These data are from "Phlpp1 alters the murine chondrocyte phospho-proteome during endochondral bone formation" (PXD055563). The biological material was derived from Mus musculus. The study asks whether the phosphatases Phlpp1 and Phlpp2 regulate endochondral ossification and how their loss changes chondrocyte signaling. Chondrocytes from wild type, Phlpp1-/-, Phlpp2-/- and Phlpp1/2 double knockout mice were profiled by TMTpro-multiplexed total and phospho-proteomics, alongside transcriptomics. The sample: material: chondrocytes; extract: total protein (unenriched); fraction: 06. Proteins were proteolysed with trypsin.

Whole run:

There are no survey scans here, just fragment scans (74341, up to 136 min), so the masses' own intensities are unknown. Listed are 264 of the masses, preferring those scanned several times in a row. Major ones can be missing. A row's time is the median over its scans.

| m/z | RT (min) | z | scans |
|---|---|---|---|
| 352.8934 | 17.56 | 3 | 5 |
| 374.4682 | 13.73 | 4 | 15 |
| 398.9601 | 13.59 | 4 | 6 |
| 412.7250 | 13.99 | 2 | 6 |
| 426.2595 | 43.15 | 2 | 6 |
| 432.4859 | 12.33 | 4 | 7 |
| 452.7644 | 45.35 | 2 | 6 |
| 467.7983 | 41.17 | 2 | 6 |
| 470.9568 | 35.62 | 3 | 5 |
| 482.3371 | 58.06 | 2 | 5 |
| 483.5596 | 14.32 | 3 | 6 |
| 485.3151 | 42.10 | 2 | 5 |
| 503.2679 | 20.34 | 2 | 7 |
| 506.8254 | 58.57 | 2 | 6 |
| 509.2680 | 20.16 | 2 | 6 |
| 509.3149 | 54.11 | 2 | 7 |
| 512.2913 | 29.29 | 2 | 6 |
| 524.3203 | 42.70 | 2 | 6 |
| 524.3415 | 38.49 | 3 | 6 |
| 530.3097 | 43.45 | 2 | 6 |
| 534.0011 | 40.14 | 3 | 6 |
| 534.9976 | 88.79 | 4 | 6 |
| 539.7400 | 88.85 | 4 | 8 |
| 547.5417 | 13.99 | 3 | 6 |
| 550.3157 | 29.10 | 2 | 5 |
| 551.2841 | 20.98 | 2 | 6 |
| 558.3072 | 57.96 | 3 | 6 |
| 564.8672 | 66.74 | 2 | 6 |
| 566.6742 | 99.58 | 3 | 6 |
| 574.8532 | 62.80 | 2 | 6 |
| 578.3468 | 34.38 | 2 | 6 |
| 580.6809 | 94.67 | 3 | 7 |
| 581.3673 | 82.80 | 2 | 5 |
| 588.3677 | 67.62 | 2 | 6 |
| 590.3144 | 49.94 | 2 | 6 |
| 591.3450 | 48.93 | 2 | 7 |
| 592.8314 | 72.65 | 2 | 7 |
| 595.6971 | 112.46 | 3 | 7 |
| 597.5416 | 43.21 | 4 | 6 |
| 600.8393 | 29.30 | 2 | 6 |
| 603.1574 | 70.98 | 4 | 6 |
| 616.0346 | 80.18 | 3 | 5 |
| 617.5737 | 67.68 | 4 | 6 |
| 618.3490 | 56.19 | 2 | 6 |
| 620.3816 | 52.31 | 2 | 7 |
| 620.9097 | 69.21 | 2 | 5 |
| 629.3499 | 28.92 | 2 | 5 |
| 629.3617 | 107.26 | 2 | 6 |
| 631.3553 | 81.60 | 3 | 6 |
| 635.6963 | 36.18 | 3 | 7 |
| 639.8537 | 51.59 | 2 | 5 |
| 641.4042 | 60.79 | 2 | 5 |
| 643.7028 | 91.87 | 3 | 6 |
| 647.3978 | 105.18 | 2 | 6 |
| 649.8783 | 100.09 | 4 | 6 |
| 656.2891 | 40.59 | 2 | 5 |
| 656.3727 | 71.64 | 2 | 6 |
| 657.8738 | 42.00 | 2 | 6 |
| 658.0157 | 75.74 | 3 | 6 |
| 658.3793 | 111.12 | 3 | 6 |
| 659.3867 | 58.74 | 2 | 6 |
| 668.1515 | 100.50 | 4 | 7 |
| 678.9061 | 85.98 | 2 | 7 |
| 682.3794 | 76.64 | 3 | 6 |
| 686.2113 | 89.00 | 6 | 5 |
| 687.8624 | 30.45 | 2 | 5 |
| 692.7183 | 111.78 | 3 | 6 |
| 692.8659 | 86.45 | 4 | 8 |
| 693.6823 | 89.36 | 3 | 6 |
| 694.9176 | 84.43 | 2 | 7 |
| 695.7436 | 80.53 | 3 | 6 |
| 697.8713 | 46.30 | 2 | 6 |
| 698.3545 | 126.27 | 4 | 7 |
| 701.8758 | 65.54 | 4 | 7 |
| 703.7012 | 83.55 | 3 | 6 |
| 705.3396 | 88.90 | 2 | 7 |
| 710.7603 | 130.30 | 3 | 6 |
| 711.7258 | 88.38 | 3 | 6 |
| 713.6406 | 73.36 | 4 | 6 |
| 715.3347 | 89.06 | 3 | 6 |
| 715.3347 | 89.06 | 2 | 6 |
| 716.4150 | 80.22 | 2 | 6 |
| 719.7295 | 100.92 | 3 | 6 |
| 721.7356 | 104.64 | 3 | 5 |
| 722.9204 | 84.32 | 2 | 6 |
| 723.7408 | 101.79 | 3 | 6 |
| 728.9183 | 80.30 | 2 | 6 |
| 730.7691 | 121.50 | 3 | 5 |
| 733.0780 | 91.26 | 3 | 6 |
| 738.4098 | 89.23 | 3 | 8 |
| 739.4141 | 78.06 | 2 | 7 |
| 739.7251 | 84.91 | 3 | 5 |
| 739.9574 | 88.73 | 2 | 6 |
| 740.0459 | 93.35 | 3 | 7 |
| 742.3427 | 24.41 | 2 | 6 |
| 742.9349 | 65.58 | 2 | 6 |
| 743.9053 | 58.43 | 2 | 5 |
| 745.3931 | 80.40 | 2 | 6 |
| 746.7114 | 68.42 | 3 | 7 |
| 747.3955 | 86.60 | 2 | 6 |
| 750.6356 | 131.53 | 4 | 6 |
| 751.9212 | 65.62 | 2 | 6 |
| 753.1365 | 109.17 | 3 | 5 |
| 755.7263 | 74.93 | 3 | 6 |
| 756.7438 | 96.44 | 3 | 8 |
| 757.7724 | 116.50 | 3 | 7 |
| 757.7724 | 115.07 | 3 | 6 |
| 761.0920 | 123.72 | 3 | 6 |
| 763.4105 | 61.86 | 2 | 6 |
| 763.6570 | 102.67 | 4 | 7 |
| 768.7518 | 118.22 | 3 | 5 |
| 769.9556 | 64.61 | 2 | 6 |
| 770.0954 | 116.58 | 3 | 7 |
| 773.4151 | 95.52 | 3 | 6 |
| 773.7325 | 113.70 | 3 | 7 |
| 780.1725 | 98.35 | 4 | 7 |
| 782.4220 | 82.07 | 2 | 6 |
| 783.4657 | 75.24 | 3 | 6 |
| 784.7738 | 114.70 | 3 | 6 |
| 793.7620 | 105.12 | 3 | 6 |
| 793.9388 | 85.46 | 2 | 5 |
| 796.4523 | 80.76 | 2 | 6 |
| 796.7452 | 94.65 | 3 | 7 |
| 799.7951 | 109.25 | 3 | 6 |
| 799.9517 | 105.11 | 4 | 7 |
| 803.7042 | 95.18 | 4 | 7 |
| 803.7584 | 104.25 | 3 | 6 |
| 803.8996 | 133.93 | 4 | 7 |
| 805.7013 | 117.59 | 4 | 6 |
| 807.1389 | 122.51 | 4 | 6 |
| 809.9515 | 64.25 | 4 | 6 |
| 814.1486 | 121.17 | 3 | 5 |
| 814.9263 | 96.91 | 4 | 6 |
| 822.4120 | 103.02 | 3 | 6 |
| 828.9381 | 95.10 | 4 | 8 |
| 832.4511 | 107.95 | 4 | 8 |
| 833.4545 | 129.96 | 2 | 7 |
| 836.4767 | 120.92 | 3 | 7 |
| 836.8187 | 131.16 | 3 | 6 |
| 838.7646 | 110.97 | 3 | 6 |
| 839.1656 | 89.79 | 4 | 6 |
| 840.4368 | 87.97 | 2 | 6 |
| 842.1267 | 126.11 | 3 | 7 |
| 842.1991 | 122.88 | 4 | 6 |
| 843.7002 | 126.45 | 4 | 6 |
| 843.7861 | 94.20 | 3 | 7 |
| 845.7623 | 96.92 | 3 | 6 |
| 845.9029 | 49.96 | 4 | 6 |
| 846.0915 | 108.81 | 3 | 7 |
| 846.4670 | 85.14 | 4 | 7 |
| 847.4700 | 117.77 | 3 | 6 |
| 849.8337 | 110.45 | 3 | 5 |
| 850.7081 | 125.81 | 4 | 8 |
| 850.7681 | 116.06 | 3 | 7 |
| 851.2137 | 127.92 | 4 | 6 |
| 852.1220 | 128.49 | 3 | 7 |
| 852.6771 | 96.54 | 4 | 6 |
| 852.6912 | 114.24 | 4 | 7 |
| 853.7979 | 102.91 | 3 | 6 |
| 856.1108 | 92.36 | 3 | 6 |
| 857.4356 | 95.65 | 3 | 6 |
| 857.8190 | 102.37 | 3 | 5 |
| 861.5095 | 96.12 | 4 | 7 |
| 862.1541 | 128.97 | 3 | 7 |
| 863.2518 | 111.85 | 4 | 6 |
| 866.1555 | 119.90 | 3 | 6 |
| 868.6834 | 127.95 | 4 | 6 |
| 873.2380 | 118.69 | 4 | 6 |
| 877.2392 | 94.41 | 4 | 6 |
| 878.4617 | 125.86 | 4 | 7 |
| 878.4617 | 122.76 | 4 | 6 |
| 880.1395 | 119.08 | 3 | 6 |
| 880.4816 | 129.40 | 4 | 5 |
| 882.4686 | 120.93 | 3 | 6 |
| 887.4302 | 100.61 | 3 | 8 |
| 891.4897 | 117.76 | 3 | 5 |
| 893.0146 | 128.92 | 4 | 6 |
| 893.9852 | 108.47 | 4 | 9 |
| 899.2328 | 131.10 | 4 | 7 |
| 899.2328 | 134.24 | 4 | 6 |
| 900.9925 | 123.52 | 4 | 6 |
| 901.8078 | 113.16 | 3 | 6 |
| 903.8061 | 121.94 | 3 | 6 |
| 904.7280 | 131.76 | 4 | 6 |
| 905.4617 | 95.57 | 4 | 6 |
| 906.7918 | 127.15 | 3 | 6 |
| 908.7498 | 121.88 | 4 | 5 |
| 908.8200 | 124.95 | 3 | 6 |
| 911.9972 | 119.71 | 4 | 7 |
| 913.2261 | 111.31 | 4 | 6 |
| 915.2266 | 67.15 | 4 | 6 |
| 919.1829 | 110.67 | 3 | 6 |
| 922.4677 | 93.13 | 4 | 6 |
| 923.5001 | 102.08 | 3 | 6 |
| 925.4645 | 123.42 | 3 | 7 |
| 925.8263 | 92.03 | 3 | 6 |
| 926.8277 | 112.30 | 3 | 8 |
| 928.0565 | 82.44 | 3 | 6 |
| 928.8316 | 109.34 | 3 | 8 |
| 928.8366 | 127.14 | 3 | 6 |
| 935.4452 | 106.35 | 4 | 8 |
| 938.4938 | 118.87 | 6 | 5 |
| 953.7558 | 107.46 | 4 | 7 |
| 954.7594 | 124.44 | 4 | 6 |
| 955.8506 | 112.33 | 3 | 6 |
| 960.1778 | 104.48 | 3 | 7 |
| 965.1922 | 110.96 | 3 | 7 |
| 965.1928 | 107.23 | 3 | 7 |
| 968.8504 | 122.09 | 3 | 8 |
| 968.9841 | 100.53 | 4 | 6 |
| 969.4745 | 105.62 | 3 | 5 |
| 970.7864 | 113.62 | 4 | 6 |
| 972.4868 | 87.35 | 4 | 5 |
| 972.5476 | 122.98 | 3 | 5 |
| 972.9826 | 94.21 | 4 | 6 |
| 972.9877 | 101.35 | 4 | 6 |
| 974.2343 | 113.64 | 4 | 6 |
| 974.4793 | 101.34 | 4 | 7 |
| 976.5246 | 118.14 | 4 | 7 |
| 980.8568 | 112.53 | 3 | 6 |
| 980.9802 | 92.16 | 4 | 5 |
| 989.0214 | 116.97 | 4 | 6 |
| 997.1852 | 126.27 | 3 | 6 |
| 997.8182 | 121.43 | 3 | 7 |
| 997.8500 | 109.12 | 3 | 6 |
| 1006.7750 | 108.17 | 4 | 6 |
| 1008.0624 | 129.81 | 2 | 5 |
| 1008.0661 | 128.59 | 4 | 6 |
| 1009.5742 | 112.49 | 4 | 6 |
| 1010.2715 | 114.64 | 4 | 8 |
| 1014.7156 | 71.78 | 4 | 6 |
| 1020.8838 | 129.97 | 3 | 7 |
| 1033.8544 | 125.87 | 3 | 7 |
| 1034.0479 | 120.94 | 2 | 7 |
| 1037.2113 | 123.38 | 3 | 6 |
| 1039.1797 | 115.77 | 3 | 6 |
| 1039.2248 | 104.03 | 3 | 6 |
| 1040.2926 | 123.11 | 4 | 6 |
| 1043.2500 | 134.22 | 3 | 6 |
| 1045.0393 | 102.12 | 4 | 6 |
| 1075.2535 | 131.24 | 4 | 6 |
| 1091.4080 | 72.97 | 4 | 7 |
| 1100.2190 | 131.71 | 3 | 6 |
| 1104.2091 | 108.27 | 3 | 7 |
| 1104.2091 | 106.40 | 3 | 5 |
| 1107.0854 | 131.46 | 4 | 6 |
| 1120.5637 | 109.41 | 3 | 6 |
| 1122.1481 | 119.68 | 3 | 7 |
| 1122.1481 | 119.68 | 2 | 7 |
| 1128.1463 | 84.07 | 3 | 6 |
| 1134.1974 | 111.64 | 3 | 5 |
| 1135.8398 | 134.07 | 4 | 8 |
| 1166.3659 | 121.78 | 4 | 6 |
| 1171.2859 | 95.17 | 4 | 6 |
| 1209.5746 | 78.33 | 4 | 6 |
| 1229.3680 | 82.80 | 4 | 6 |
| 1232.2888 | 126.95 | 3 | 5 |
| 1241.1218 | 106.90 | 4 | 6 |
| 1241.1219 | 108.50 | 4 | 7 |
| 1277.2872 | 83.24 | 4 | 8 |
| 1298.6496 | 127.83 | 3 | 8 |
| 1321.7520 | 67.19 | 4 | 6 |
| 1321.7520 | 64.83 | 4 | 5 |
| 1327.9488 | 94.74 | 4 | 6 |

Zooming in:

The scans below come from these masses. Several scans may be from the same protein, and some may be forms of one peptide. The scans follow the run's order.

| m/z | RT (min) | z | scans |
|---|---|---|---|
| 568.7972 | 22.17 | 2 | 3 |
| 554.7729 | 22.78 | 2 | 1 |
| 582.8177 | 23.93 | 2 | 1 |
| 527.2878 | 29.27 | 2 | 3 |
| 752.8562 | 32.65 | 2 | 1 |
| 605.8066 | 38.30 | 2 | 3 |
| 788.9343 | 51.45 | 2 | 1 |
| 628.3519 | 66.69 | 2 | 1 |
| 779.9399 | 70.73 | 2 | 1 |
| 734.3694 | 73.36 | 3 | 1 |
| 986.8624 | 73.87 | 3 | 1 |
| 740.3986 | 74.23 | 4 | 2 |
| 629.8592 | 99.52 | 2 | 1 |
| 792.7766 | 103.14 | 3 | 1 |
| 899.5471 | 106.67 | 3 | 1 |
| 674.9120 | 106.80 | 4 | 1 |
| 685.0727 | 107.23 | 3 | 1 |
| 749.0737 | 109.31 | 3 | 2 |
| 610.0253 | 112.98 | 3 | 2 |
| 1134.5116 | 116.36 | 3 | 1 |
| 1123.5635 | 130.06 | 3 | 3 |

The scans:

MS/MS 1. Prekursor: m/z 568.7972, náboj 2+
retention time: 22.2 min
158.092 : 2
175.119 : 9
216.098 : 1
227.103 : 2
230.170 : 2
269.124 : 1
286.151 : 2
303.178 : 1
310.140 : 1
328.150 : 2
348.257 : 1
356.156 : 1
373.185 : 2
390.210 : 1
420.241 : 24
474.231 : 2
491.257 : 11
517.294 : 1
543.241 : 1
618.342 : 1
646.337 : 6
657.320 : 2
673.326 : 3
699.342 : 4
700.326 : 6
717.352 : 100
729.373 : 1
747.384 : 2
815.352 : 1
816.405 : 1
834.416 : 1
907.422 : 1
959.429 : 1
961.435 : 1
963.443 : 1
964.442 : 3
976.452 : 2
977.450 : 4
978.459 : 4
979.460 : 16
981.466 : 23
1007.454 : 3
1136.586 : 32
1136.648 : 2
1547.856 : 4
Identified fragments: 158.092 y1-NH3 | 175.119 y1 | 216.098 internal-SQ | 227.103 internal-PE | 286.151 y2-NH3 | 303.178 y2 | 310.140 internal-PET-H2O | 328.150 internal-PET | 373.185 y3-NH3 | 390.210 y3 | 420.241 b1 | 474.231 y4-NH3 | 491.257 y4 | 517.294 b2 | 543.241 internal-PETSQ | 618.342 a3 | 646.337 b3 | 699.342 y6-H2O | 700.326 y6-NH3 | 717.352 y6 | 729.373 b4-H2O | 747.384 b4 | 816.405 b5-H2O | 834.416 b5 | 1136.586 parent
Putative peptide: [TMTpro]-DPETSQR (confidence 0.99)
From: Serine hydroxymethyltransferase, mitochondrial (Shmt2, Q9CZN7)

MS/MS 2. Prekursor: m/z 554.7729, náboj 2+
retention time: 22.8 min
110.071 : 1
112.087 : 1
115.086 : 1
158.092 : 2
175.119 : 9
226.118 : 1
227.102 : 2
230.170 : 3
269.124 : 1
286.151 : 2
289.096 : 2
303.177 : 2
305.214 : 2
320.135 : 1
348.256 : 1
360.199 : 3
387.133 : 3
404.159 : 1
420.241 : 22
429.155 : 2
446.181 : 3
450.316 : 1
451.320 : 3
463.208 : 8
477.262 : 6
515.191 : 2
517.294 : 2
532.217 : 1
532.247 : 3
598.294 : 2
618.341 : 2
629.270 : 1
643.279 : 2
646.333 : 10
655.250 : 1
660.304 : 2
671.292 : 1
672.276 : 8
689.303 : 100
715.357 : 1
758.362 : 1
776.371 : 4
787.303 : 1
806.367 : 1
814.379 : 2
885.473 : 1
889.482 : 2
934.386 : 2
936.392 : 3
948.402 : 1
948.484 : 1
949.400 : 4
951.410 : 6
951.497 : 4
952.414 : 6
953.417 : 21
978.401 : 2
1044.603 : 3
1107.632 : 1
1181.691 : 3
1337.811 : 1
Identified fragments: no ion series assigned
Putative peptide: no reliable match

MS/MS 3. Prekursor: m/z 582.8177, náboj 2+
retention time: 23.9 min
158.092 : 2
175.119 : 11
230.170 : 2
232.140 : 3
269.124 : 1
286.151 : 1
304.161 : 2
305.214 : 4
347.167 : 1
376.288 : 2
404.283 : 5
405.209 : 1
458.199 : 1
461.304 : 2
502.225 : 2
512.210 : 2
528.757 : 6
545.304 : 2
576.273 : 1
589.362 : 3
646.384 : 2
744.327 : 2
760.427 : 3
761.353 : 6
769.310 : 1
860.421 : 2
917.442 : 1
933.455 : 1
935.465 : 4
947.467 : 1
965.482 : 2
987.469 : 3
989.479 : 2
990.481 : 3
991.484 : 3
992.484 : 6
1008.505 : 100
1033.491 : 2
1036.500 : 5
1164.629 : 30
Identified fragments: 158.092 y1-NH3 | 175.119 y1 | 286.151 y2-H2O | 304.161 y2 | 305.214 tag ion | 376.288 a1 | 404.283 b1 | 405.209 y3 | 461.304 b2 | 502.225 y4-NH3 | 576.273 y5 | 589.362 b3 | 646.384 b4 | 744.327 y7-NH3 | 760.427 b5 | 761.353 y7 | 1164.629 parent
Putative peptide: [TMTpro]-VGQGNTER (confidence 0.99)
From: Tyrosine-protein phosphatase non-receptor type 11 (Ptpn11, P35235)

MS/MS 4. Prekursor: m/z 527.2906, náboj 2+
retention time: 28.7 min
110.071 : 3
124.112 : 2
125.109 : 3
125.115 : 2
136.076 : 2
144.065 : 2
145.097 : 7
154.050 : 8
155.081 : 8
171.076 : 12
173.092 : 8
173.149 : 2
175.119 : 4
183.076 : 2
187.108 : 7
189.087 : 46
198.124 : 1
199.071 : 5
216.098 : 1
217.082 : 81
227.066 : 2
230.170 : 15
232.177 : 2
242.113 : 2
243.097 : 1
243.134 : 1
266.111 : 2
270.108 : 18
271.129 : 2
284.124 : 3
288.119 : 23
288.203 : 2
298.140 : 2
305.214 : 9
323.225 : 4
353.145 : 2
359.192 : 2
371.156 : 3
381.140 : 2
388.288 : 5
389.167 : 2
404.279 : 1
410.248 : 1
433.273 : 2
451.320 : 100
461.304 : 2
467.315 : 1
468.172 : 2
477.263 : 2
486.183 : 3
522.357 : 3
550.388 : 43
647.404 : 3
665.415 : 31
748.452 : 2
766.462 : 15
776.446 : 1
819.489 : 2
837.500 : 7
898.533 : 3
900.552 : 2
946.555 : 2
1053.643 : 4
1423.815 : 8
Identified fragments: 145.097 internal-AT-CO | 155.081 internal-AT-H2O | 173.092 internal-AT | 189.087 a2 | 199.071 b2-H2O | 217.082 b2 | 270.108 b3-H2O | 288.119 b3 | 305.214 tag ion | 371.156 b4-H2O | 389.167 b4 | 410.248 y5-H2O(2+) | 451.320 y1 | 486.183 b5-H2O | 550.388 y2 | 647.404 y3-H2O | 665.415 y3 | 748.452 y4-H2O | 766.462 y4 | 819.489 y5-H2O | 837.500 y5
Putative peptide: SEATDVK[TMTpro] (confidence 0.99)
From: Myoferlin (Myof, Q69ZN7)

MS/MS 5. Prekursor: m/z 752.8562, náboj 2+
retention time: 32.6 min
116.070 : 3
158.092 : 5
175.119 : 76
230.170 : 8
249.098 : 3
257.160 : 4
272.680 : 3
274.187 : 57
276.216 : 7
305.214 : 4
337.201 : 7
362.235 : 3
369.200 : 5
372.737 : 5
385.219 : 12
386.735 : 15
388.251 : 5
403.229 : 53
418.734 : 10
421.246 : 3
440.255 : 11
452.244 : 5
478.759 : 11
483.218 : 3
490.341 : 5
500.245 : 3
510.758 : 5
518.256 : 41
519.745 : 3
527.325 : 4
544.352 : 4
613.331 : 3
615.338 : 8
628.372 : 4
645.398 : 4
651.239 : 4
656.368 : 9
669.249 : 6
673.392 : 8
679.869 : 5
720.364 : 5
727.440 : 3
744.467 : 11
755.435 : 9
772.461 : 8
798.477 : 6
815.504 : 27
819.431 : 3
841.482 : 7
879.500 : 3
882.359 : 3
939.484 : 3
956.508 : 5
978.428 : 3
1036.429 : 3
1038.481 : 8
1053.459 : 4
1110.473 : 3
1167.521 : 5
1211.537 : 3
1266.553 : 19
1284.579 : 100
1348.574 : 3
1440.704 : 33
Identified fragments: 158.092 y1-NH3 | 175.119 y1 | 257.160 y2-NH3 | 274.187 y2 | 305.214 tag ion | 385.219 y3-H2O | 403.229 y3 | 418.734 b4(2+) | 452.244 b1 | 500.245 y4-H2O | 518.256 y4 | 544.352 b2-CH4SO | 651.239 y5-H2O | 669.249 y5 | 673.392 b3-CH4SO | 720.364 b3-NH3 | 772.461 b4-CH4SO | 819.431 b4-NH3 | 1036.429 y8-NH3 | 1038.481 b6-CH4SO | 1053.459 y8 | 1167.521 b7-CH4SO
Putative peptide: [TMTpro]-M[Oxidation]REVC[Trioxidation]DEVR (confidence 0.90)
From: Serine hydroxymethyltransferase, mitochondrial (Shmt2, Q9CZN7)

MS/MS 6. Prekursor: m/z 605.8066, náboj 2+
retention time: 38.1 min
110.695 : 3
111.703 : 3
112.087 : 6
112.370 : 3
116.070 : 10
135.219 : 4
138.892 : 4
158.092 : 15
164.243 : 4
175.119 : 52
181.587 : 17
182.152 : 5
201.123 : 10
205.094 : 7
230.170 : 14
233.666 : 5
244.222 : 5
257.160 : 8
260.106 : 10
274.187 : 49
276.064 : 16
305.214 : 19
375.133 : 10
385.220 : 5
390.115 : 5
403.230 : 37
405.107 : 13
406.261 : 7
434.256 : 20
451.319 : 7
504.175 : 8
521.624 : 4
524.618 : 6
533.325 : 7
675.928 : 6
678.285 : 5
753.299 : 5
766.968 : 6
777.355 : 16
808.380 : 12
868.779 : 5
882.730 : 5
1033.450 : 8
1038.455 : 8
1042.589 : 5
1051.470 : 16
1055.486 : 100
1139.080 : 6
Relative to scan 5, the neutral mass is about 294.10 Da lighter. Recurring here: scan 5's y1, y2 and y3.
Identified fragments: 112.087 Imm-R-NH3 | 158.092 y1-NH3 | 175.119 y1 | 257.160 y2-NH3 | 274.187 y2 | 305.214 tag ion | 375.133 internal-VC[Carbamidomethyl]D | 385.220 y3-H2O | 403.230 y3 | 405.107 internal-C[Carbamidomethyl]DE | 406.261 a1 | 434.256 b1 | 504.175 internal-VC[Carbamidomethyl]DE | 533.325 b2 | 678.285 y5 | 777.355 y6 | 808.380 b4
Putative peptide: [TMTpro]-EVC[Carbamidomethyl]DEVR (confidence 0.95)
From: Serine hydroxymethyltransferase, mitochondrial (Shmt2, Q9CZN7)

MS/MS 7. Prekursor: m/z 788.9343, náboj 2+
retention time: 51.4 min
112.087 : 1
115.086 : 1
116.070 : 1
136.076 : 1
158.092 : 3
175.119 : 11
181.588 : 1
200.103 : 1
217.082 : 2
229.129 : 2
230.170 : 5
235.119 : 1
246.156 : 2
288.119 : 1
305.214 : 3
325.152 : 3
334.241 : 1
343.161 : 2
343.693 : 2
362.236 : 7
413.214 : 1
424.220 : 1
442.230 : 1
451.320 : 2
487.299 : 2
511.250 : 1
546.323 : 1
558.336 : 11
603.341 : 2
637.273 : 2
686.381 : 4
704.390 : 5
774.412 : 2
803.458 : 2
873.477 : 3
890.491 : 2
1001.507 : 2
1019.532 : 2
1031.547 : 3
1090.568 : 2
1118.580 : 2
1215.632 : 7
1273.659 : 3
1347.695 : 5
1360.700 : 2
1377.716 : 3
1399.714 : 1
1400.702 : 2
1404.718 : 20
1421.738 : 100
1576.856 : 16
Identified fragments: 112.087 Imm-R-NH3 | 158.092 y1-NH3 | 175.119 y1 | 229.129 y2-NH3 | 246.156 y2 | 288.119 internal-SEA | 305.214 tag ion | 334.241 a1 | 343.161 internal-PSGT | 362.236 b1 | 442.230 internal-EAQL | 487.299 y4 | 546.323 b3 | 558.336 y5 | 603.341 b4 | 686.381 b5-H2O | 704.390 b5 | 774.412 y7 | 803.458 b6 | 873.477 y8 | 890.491 b7 | 1019.532 b8 | 1031.547 y10 | 1090.568 b9 | 1118.580 y11 | 1215.632 y12 | 1576.856 parent
Putative peptide: [TMTpro]-GPSGTVSEAQLAR (confidence 0.99)
From: Myoferlin (Myof, Q69ZN7)

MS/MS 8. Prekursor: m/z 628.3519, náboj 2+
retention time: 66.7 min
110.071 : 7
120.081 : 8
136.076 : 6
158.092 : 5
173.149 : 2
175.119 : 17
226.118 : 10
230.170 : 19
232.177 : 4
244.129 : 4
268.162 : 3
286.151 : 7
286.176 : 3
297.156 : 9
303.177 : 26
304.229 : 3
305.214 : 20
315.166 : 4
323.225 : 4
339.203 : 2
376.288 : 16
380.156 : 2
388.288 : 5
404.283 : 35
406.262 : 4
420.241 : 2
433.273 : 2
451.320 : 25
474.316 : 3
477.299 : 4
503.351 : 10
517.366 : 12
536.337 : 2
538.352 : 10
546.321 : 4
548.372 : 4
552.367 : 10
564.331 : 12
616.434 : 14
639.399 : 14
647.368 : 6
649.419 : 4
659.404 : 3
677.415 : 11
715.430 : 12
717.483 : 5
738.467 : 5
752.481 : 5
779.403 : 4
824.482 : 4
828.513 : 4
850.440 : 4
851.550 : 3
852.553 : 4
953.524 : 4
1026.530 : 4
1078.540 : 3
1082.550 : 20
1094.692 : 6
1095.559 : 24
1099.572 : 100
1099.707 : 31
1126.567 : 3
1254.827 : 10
Identified fragments: 120.081 Imm-F | 158.092 y1-NH3 | 175.119 y1 | 286.151 y2-NH3 | 303.177 y2 | 305.214 tag ion | 406.262 b1 | 477.299 b2 | 536.337 a3 | 546.321 b3-H2O | 564.331 b3 | 649.419 a4 | 659.404 b4-H2O | 677.415 b4 | 779.403 y6 | 824.482 b5 | 850.440 y7 | 953.524 b6
Putative peptide: [TMTpro]-TASLFEQR (confidence 0.99)
From: Myoferlin (Myof, Q69ZN7)

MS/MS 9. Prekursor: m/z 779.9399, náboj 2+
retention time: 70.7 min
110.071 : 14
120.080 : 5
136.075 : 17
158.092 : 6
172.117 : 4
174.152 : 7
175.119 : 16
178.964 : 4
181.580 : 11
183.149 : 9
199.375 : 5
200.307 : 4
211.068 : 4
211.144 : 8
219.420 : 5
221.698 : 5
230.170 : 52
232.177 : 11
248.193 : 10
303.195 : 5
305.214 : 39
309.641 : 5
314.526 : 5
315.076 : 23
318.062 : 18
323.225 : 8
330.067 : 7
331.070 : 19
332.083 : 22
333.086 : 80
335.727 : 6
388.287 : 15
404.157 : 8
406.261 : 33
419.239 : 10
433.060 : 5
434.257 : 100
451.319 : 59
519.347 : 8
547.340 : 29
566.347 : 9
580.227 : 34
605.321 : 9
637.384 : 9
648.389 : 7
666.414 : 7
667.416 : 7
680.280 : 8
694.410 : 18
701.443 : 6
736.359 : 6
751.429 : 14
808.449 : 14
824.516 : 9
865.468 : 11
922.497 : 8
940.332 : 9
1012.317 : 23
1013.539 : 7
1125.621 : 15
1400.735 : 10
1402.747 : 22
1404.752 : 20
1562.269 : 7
Identified fragments: 120.080 Imm-F | 305.214 tag ion | 406.261 a1 | 434.257 b1 | 451.319 y1 | 519.347 a2 | 547.340 b2 | 566.347 y2 | 637.384 y3 | 666.414 a3 | 694.410 b3 | 751.429 b4 | 808.449 b5 | 865.468 y6 | 922.497 b6 | 1125.621 y8
Putative peptide: [TMTpro]-EIFGGNADK[TMTpro] (confidence 0.99)
From: Myoferlin (Myof, Q69ZN7)

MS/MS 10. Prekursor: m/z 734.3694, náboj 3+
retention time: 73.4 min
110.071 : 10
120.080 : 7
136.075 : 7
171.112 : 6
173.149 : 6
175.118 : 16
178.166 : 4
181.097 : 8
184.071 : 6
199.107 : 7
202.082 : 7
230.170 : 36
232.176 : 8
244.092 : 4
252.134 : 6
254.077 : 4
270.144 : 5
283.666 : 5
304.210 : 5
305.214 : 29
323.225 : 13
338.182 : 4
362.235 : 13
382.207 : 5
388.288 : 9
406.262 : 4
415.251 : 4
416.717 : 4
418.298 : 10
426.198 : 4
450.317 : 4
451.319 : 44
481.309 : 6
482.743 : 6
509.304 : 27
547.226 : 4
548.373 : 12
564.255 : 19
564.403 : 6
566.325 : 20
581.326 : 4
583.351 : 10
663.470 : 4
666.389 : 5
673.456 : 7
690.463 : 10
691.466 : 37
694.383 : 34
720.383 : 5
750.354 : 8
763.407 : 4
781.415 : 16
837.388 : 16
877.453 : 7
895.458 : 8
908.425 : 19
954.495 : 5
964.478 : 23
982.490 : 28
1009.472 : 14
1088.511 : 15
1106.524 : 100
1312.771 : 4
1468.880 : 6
Identified fragments: 120.080 Imm-F | 171.112 internal-PT-CO | 175.118 y1 | 181.097 internal-PT-H2O | 184.071 internal-SN-H2O | 199.107 internal-PT | 202.082 internal-SN | 252.134 internal-PTA-H2O | 270.144 internal-PTA | 305.214 tag ion | 362.235 b1 | 481.309 a2 | 509.304 b2 | 547.226 y6-NH3 | 564.255 y6 | 566.325 b3 | 666.389 a4 | 694.383 b4 | 750.354 y8 | 763.407 b5-H2O | 781.415 b5 | 837.388 y9 | 877.453 b6-H2O | 895.458 b6 | 908.425 y10 | 954.495 a7 | 964.478 b7-H2O | 982.490 b7 | 1009.472 y11 | 1088.511 y12-H2O | 1106.524 y12
Putative peptide: [TMTpro]-GFGQSNSLPTASSVGSGMGR (confidence 0.99)
From: Protein Smaug homolog 1 (Samd4a, Q8CBY1)

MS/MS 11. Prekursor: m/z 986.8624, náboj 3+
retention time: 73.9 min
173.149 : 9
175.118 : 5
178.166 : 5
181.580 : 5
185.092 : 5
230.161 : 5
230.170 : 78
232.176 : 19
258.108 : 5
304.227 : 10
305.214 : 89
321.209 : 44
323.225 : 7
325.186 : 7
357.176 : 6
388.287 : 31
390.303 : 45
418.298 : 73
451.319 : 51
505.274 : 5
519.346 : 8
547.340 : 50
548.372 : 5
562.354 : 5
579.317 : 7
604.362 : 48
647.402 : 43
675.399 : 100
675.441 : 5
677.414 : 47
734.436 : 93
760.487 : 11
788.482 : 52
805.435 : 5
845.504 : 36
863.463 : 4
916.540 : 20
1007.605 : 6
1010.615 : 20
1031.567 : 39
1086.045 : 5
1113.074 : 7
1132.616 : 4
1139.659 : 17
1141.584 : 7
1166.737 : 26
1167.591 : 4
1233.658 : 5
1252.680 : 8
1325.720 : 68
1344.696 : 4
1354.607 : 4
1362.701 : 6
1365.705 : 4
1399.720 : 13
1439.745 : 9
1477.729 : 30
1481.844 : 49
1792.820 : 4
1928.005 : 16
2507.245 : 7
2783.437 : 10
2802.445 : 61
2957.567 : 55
Identified fragments: 258.108 internal-EGA | 305.214 tag ion | 357.176 internal-LGAD | 390.303 a1 | 418.298 b1 | 451.319 y1 | 519.346 a2 | 547.340 b2 | 562.354 y2-H2O | 604.362 b3 | 647.402 a4 | 675.399 b4 | 677.414 y3 | 734.436 y4 | 760.487 a5 | 788.482 b5 | 845.504 b6 | 863.463 y10(2+) | 916.540 b7 | 1031.567 b8 | 1086.045 y15(2+) | 1113.074 b16(2+) | 1132.616 b9 | 1141.584 b17(2+) | 1166.737 y5 | 1233.658 b10 | 1344.696 b11-H2O | 1362.701 b11 | 1477.729 b12 | 1481.844 y8 | 1928.005 y12
Putative peptide: [TMTpro]-LEGALGADTTEDGEEK[TMTpro]GPEK[TMTpro] (confidence 0.99)
From: Myoferlin (Myof, Q69ZN7)

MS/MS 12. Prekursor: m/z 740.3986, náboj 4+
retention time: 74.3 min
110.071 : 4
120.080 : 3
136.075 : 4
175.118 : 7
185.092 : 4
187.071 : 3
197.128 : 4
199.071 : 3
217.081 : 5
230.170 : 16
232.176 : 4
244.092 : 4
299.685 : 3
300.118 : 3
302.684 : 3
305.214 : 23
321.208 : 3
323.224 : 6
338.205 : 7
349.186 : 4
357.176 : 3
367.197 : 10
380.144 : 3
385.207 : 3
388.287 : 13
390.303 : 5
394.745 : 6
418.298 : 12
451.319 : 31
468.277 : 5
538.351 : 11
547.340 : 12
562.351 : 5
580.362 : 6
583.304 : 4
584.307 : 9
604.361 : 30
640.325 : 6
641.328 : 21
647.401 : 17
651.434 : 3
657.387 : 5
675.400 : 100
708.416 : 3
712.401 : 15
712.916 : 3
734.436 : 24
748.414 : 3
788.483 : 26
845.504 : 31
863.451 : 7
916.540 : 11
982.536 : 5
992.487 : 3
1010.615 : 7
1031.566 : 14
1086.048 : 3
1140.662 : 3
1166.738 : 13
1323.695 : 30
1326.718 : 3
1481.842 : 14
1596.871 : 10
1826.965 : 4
The same neutral mass as scan 11, in a different charge state and at about the same time. The peaks in common include that scan's b6, b7, b8, y1, y4, y5, y8 and y15(2+).
Identified fragments: 187.071 internal-EG | 199.071 internal-DT-H2O | 217.081 internal-DT | 244.092 internal-GAD | 305.214 tag ion | 357.176 internal-LGAD | 390.303 a1 | 418.298 b1 | 451.319 y1 | 547.340 b2 | 562.351 y2-H2O | 580.362 y2 | 604.361 b3 | 647.401 a4 | 657.387 b4-H2O | 675.400 b4 | 712.916 y7(2+) | 734.436 y4 | 748.414 internal-GEEK[TMTpro] | 788.483 b5 | 845.504 b6 | 916.540 b7 | 1031.566 b8 | 1086.048 y15(2+) | 1166.738 y5 | 1481.842 y8 | 1596.871 y9 | 1826.965 y11
Putative peptide: [TMTpro]-LEGALGADTTEDGEEK[TMTpro]GPEK[TMTpro] (confidence 0.99)
From: Myoferlin (Myof, Q69ZN7)

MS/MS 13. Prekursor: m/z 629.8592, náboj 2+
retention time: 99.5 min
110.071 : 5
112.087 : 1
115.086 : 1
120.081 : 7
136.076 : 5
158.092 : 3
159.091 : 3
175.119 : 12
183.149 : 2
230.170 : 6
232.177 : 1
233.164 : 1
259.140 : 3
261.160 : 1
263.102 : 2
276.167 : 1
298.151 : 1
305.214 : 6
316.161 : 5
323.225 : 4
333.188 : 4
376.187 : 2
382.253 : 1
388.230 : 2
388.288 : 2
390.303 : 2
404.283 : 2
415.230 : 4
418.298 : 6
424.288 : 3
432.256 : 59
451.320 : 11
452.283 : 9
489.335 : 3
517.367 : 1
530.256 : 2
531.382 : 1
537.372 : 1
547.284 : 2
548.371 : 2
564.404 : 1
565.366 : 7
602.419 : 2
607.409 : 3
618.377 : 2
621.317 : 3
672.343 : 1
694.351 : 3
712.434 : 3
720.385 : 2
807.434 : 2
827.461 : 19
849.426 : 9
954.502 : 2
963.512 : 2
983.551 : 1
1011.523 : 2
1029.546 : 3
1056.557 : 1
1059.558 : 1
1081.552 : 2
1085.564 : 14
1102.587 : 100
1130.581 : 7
Identified fragments: 112.087 Imm-R-NH3 | 120.081 Imm-F | 158.092 y1-NH3 | 175.119 y1 | 259.140 y2-NH3 | 276.167 y2 | 305.214 tag ion | 316.161 y3-NH3 | 333.188 y3 | 376.187 internal-IFD | 415.230 y4-NH3 | 424.288 a1 | 432.256 y4 | 452.283 b1 | 530.256 y5-NH3 | 537.372 a2 | 547.284 y5 | 565.366 b2 | 694.351 y6 | 712.434 b3 | 807.434 y7 | 827.461 b4 | 983.551 b6
Putative peptide: [TMTpro]-FIFDVGTR (confidence 0.99)
From: Cyclin-K (Ccnk, O88874)

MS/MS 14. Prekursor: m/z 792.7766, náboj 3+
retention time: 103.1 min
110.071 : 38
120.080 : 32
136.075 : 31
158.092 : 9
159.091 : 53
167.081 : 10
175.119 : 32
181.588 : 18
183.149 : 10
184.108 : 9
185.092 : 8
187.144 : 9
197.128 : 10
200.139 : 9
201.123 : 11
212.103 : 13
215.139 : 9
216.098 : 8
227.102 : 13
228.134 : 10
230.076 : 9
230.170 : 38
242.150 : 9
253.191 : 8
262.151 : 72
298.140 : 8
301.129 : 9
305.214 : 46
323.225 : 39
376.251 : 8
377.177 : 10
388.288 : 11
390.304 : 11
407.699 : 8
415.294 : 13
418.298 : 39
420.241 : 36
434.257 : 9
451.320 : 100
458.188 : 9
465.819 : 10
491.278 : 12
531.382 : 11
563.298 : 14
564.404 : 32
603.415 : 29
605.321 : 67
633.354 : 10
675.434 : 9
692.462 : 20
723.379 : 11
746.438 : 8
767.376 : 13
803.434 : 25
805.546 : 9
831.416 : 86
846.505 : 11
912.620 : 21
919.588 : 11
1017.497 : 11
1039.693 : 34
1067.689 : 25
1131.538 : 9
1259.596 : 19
Identified fragments: 159.091 Imm-W | 305.214 tag ion | 420.241 b1 | 451.320 y1 | 491.278 b2 | 564.404 y2 | 605.321 b3 | 675.434 y3-NH3 | 692.462 y3 | 805.546 y4 | 831.416 b5 | 919.588 y5 | 1017.497 b6 | 1131.538 b7 | 1259.596 b8
Putative peptide: [TMTpro]-N[Deamidated]ANPEWNQVVNLQIK[TMTpro] (confidence 0.99)
From: Myoferlin (Myof, Q69ZN7)

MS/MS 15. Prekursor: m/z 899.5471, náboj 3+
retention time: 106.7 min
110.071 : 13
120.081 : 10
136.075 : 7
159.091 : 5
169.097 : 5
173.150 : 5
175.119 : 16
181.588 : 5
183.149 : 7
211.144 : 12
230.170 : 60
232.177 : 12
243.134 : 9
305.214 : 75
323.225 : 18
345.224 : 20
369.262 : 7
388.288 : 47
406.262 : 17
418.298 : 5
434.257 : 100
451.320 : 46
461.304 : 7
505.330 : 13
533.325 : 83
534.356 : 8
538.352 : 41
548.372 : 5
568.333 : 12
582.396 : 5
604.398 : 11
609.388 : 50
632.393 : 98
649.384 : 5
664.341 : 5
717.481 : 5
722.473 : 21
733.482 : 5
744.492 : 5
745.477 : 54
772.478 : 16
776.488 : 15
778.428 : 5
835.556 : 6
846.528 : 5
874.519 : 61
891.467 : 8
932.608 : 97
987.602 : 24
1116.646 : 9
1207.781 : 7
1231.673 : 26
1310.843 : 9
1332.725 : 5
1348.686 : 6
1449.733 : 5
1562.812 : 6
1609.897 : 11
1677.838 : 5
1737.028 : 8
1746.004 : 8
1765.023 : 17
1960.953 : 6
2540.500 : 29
Identified fragments: 183.149 internal-PL-CO | 211.144 internal-PL | 243.134 internal-IE | 305.214 tag ion | 406.262 a1 | 434.257 b1 | 451.320 y1 | 505.330 a2 | 533.325 b2 | 534.356 internal-TK[TMTpro] | 538.352 y2 | 604.398 a3 | 609.388 y3 | 632.393 b3 | 649.384 internal-DTK[TMTpro] | 717.481 a4 | 722.473 y4 | 733.482 y8(2+) | 744.492 internal-TK[TMTpro]PL | 745.477 b4 | 778.428 internal-EDTK[TMTpro] | 835.556 y5 | 846.528 a5 | 874.519 b5 | 932.608 y6 | 987.602 b6 | 1116.646 b7 | 1231.673 b8 | 1332.725 b9 | 1737.028 a10 | 1765.023 b10
Putative peptide: [TMTpro]-EVVIEIEDTK[TMTpro]PLLASK[TMTpro] (confidence 0.99)
From: Myoferlin (Myof, Q69ZN7)

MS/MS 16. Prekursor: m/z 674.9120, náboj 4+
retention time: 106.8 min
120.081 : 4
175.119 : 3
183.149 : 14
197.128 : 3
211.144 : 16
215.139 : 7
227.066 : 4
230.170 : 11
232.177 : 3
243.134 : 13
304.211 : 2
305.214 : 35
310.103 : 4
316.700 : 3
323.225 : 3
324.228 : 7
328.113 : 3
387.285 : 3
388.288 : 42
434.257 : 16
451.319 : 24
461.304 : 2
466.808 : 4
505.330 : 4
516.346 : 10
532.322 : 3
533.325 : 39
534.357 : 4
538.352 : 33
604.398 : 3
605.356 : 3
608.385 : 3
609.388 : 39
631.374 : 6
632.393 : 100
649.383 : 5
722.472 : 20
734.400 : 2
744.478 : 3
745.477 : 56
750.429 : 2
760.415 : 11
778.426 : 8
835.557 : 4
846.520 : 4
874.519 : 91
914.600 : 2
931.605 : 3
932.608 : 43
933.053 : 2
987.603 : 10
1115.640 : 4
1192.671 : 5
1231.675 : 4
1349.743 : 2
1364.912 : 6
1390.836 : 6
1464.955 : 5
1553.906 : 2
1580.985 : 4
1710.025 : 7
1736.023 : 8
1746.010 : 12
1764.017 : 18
The same neutral mass as scan 15, at another charge and at about the same time. Shared peaks include scan 15's b6, b8, y1, y2, y3, y4, y5 and y6.
Identified fragments: 183.149 internal-PL-CO | 211.144 internal-PL | 215.139 internal-IE-CO | 243.134 internal-IE | 305.214 tag ion | 324.228 internal-PLL | 434.257 b1 | 451.319 y1 | 466.808 y6(2+) | 505.330 a2 | 516.346 internal-TK[TMTpro]-H2O | 533.325 b2 | 534.357 internal-TK[TMTpro] | 538.352 y2 | 604.398 a3 | 609.388 y3 | 631.374 internal-DTK[TMTpro]-H2O | 632.393 b3 | 649.383 internal-DTK[TMTpro] | 722.472 y4 | 745.477 b4 | 778.426 internal-EDTK[TMTpro] | 835.557 y5 | 846.520 y10-H2O(2+) | 874.519 b5 | 914.600 y6-H2O | 932.608 y6 | 987.603 b6 | 1231.675 b8 | 1364.912 y7 | 1580.985 y9 | 1710.025 y10
Putative peptide: [TMTpro]-EVVIEIEDTK[TMTpro]PLLASK[TMTpro] (confidence 0.99)
From: Myoferlin (Myof, Q69ZN7)

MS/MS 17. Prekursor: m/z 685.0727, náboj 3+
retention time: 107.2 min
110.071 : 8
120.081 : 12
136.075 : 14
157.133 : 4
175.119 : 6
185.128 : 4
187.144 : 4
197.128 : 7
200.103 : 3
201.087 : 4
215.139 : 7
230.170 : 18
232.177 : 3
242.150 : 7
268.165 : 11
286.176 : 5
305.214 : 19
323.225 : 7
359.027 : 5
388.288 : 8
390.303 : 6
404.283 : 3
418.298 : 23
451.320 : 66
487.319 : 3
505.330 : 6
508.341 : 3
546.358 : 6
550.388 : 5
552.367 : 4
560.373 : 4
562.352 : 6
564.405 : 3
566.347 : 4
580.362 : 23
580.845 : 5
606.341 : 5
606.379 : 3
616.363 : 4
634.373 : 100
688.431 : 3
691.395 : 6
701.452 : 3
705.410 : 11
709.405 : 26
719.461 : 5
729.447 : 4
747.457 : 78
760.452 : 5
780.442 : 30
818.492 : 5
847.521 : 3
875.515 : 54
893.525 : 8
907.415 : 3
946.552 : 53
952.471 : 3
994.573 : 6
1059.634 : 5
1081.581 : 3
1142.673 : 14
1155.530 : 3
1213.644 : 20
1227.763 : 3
Identified fragments: 157.133 internal-AL-CO | 185.128 internal-AL | 187.144 internal-LT-CO | 197.128 internal-LT-H2O | 200.103 internal-QA | 201.087 internal-AE | 215.139 internal-LT | 242.150 internal-IQ | 268.165 internal-ALT-H2O | 286.176 internal-ALT | 305.214 tag ion | 390.303 a1 | 418.298 b1 | 451.320 y1 | 487.319 b2-H2O | 505.330 b2 | 562.352 y2-H2O | 580.362 y2 | 580.845 y8-H2O(2+) | 606.379 a3 | 616.363 b3-H2O | 634.373 b3 | 691.395 y3-H2O | 709.405 y3 | 719.461 a4 | 729.447 b4-H2O | 747.457 b4 | 780.442 y4 | 847.521 a5 | 875.515 b5 | 893.525 y5 | 946.552 b6 | 994.573 y6 | 1059.634 b7 | 1142.673 b8-H2O
Putative peptide: [TMTpro]-LSEIQALTLAEEK[TMTpro] (confidence 0.99)
From: Protein arginine methyltransferase NDUFAF7, mitochondrial (Ndufaf7, Q9CWG8)

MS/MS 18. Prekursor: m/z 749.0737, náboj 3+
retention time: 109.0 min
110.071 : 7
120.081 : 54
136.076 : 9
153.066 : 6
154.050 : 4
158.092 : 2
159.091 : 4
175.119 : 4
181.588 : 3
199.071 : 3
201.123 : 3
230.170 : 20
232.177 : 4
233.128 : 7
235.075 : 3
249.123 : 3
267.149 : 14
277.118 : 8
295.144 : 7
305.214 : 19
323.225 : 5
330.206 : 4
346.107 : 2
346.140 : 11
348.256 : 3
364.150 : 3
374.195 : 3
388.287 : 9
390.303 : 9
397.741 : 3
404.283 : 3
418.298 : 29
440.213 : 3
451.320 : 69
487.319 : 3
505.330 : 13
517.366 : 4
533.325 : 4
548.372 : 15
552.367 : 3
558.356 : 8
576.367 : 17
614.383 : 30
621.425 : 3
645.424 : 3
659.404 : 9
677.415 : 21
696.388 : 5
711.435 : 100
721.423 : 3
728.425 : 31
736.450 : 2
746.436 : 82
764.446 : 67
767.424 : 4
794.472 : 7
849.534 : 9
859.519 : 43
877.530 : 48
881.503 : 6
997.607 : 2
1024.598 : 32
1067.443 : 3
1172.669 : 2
Identified fragments: 120.081 Imm-F | 136.076 Imm-Y | 201.123 internal-SI | 235.075 internal-SM[Oxidation] | 249.123 internal-FE-CO | 267.149 internal-FF-CO | 277.118 internal-FE | 295.144 internal-FF | 305.214 tag ion | 346.140 internal-FES-H2O | 364.150 internal-FES | 390.303 a1 | 418.298 b1 | 451.320 y1 | 487.319 b2-H2O | 505.330 b2 | 548.372 a3 | 558.356 b3-H2O | 576.367 b3 | 614.383 y2 | 659.404 b4-H2O | 677.415 b4 | 711.435 y3 | 736.450 a5 | 746.436 b5-H2O | 764.446 b5 | 794.472 y4-CH4SO | 849.534 a6 | 859.519 b6-H2O | 877.530 b6 | 881.503 y5-CH4SO | 1024.598 b7
Putative peptide: [TMTpro]-ISATSIFFESM[Oxidation]PYK[TMTpro] (confidence 0.99)
From: Serine hydroxymethyltransferase, mitochondrial (Shmt2, Q9CZN7) (or a close relative)

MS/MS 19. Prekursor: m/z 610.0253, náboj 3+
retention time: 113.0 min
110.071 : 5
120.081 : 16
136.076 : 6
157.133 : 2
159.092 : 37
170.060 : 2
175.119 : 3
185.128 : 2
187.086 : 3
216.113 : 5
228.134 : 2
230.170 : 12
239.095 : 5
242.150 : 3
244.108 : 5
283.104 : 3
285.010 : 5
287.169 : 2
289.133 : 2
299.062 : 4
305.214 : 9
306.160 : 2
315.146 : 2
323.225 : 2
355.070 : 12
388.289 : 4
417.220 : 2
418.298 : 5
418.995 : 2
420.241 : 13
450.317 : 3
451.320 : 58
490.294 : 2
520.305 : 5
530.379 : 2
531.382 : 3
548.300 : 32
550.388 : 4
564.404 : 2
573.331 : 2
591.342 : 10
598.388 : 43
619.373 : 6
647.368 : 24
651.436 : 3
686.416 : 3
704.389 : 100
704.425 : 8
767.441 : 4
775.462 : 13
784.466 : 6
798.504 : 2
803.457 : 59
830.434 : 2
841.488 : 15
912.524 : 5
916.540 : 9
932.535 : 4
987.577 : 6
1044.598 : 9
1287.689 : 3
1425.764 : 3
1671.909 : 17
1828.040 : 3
Identified fragments: 120.081 Imm-F | 157.133 internal-LA-CO | 159.092 Imm-W | 185.128 internal-LA | 216.113 internal-GW-CO | 228.134 internal-QV | 242.150 internal-LAG | 244.108 internal-GW | 305.214 tag ion | 315.146 internal-AGW | 420.241 b1 | 451.320 y1 | 520.305 a2 | 548.300 b2 | 598.388 y2 | 619.373 a3 | 647.368 b3 | 704.389 b4 | 767.441 y3-NH3 | 775.462 a5 | 784.466 y3 | 803.457 b5 | 841.488 y4 | 912.524 y5 | 916.540 b6 | 987.577 b7 | 1044.598 b8
Putative peptide: [TMTpro]-DQVGVLAGWFK[TMTpro] (confidence 0.99)
From: Protein Smaug homolog 1 (Samd4a, Q8CBY1)

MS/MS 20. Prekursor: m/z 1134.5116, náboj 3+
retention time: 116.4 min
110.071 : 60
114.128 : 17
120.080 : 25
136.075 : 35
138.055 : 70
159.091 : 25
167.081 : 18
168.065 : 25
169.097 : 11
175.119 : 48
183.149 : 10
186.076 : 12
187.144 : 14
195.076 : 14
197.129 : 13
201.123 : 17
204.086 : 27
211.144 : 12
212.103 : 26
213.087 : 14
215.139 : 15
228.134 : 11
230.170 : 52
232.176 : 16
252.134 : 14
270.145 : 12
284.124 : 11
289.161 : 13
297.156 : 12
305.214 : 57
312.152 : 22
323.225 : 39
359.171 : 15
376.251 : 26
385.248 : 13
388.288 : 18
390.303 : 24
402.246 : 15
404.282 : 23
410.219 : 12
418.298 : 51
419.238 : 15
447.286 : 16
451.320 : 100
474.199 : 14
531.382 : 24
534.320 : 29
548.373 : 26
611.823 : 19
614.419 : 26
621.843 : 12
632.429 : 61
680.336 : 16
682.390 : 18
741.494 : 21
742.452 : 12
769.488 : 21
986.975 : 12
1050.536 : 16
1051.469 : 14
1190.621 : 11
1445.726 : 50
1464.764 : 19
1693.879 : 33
Identified fragments: 136.075 Imm-Y | 159.091 Imm-W | 175.119 y1 | 289.161 y2 | 305.214 tag ion | 376.251 b1 | 402.246 y3 | 447.286 b2 | 534.320 b3 | 680.336 y5 | 1050.536 y8
Putative peptide: [TMTpro]-AASPSEMTC[Carbamidomethyl]PPGWEWEDDAWIYDINR selected as M+1 (confidence 0.85)
From: Myoferlin (Myof, Q69ZN7)

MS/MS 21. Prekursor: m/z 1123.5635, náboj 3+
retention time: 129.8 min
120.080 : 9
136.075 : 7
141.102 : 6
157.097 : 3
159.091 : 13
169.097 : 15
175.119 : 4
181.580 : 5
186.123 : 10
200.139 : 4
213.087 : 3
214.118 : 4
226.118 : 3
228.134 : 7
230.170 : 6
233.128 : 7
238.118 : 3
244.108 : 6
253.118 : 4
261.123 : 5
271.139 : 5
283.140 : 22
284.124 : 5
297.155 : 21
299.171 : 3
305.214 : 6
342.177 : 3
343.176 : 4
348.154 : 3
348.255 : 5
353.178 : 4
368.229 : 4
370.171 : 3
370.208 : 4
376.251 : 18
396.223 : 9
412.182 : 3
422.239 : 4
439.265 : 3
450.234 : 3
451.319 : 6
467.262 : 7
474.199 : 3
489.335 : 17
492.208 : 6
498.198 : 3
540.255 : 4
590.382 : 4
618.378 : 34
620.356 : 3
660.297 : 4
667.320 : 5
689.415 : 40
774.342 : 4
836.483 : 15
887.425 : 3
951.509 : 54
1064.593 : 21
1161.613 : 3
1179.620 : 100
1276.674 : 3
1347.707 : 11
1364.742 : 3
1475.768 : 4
Identified fragments: 120.080 Imm-F | 136.075 Imm-Y | 141.102 internal-PA-CO | 157.097 internal-GV | 159.091 Imm-W | 169.097 internal-PA | 186.123 internal-VN-CO | 200.139 internal-VQ-CO | 213.087 internal-DP | 214.118 internal-VN | 226.118 internal-QP | 228.134 internal-VQ | 233.128 internal-PY-CO | 244.108 internal-WG | 253.118 y2 | 261.123 internal-PY | 271.139 internal-GVN | 283.140 internal-PAN | 284.124 internal-DPA | 297.155 internal-PAQ | 299.171 internal-ANL | 305.214 tag ion | 342.177 internal-NVQ | 343.176 internal-WGV | 348.154 internal-EAF | 348.255 a1 | 370.171 internal-SPAN | 370.208 internal-GVNV | 376.251 b1 | 396.223 internal-PANL | 412.182 internal-DPAQ | 467.262 internal-PANLA | 489.335 b2 | 492.208 internal-PYSGS | 540.255 internal-PAQWG | 590.382 a3 | 618.378 b3 | 689.415 b4 | 836.483 b5 | 951.509 b6 | 1064.593 b7 | 1161.613 b8-H2O | 1179.620 b8 | 1276.674 b9 | 1347.707 b10 | 1475.768 b11
Putative peptide: [TMTpro]-ALEAFDLDPAQWGVNVQPYSGSPANLAAY (confidence 0.90)
From: Serine hydroxymethyltransferase, mitochondrial (Shmt2, Q9CZN7)

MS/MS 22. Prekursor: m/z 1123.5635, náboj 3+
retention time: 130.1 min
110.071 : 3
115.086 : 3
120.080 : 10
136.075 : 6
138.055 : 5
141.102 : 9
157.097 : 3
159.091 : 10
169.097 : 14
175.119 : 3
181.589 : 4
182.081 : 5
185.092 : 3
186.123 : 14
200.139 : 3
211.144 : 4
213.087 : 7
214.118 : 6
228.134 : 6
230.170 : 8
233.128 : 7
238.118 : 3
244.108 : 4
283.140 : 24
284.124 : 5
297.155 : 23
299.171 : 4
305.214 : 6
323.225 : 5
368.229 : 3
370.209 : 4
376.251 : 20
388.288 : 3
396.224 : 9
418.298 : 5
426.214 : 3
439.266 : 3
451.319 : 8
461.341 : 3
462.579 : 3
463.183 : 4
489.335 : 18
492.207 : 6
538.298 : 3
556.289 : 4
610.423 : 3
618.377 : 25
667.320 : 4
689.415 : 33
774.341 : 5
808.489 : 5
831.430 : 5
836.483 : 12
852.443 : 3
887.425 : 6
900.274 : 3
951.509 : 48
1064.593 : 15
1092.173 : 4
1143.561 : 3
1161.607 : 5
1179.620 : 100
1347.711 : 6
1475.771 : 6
Same precursor as scan 21 and at about the same time. Recurring here: that scan's b3, b4, b5, b6, b7, b8, b10 and b11.
Identified fragments: 120.080 Imm-F | 136.075 Imm-Y | 141.102 internal-PA-CO | 157.097 internal-GV | 159.091 Imm-W | 169.097 internal-PA | 182.081 y1 | 185.092 internal-SP | 186.123 internal-VN-CO | 200.139 internal-VQ-CO | 213.087 internal-DP | 214.118 internal-VN | 228.134 internal-VQ | 244.108 internal-WG | 283.140 internal-PAN | 284.124 internal-DPA | 297.155 internal-PAQ | 299.171 internal-ANL | 305.214 tag ion | 370.209 internal-GVNV | 376.251 b1 | 396.224 internal-PANL | 461.341 a2 | 463.183 internal-EAFD | 489.335 b2 | 492.207 internal-PYSGS | 538.298 internal-PANLAA | 618.377 b3 | 689.415 b4 | 808.489 a5 | 836.483 b5 | 951.509 b6 | 1064.593 b7 | 1161.607 b8-H2O | 1179.620 b8 | 1347.711 b10 | 1475.771 b11
Putative peptide: [TMTpro]-ALEAFDLDPAQWGVNVQPYSGSPANLAAY (confidence 0.90)
From: Serine hydroxymethyltransferase, mitochondrial (Shmt2, Q9CZN7)

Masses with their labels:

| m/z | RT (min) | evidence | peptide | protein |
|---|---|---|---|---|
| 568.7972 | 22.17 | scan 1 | [TMTpro]-DPETSQR | Shmt2 |
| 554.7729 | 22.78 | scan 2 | unknown | - |
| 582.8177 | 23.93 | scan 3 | [TMTpro]-VGQGNTER | Ptpn11 |
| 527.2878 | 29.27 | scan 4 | SEATDVK[TMTpro] | Myof |
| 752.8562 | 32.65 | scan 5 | [TMTpro]-M[Oxidation]REVC[Trioxidation]DEVR | Shmt2 |
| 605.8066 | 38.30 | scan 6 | [TMTpro]-EVC[Carbamidomethyl]DEVR | Shmt2 |
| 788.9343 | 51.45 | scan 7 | [TMTpro]-GPSGTVSEAQLAR | Myof |
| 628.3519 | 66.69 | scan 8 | [TMTpro]-TASLFEQR | Myof |
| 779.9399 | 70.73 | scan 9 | [TMTpro]-EIFGGNADK[TMTpro] | Myof |
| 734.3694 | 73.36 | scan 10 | [TMTpro]-GFGQSNSLPTASSVGSGMGR | Samd4a |
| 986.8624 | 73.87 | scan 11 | [TMTpro]-LEGALGADTTEDGEEK[TMTpro]GPEK[TMTpro] | Myof |
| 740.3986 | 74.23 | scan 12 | [TMTpro]-LEGALGADTTEDGEEK[TMTpro]GPEK[TMTpro] | Myof |
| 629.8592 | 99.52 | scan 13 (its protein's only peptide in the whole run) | [TMTpro]-FIFDVGTR | Ccnk (rests on one peptide) |
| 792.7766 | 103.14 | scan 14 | [TMTpro]-N[Deamidated]ANPEWNQVVNLQIK[TMTpro] | Myof |
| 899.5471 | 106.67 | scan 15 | [TMTpro]-EVVIEIEDTK[TMTpro]PLLASK[TMTpro] | Myof |
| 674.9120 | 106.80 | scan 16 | [TMTpro]-EVVIEIEDTK[TMTpro]PLLASK[TMTpro] | Myof |
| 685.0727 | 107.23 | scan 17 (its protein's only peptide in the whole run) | [TMTpro]-LSEIQALTLAEEK[TMTpro] | Ndufaf7 (rests on one peptide) |
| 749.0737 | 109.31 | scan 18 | [TMTpro]-ISATSIFFESM[Oxidation]PYK[TMTpro] | Shmt2 (or a close relative) |
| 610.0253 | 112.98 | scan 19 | [TMTpro]-DQVGVLAGWFK[TMTpro] | Samd4a |
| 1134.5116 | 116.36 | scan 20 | [TMTpro]-AASPSEMTC[Carbamidomethyl]PPGWEWEDDAWIYDINR selected as M+1 | Myof |
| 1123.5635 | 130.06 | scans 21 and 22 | [TMTpro]-ALEAFDLDPAQWGVNVQPYSGSPANLAAY | Shmt2 |

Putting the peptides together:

- Scans 1, 5, 6, 18, 21 and 22: 5 peptides of Serine hydroxymethyltransferase, mitochondrial (Shmt2, Q9CZN7). These scans cover residues 123-151, 183-196, 237-245 and 475-481 of its 504 residues. 1 of the peptides could also come from a close relative.
- Scans 4, 7, 8, 9, 11, 12, 14, 15, 16 and 20: 8 peptides of Myoferlin (Myof, Q69ZN7). These scans cover residues 168-180, 383-391, 416-430, 729-735, 948-973, 1081-1100, 1414-1429 and 1924-1931 of its 2048 residues.
- Scans 10 and 19: 2 peptides of Protein Smaug homolog 1 (Samd4a, Q8CBY1). These scans cover residues 5-15 and 567-586 of its 711 residues.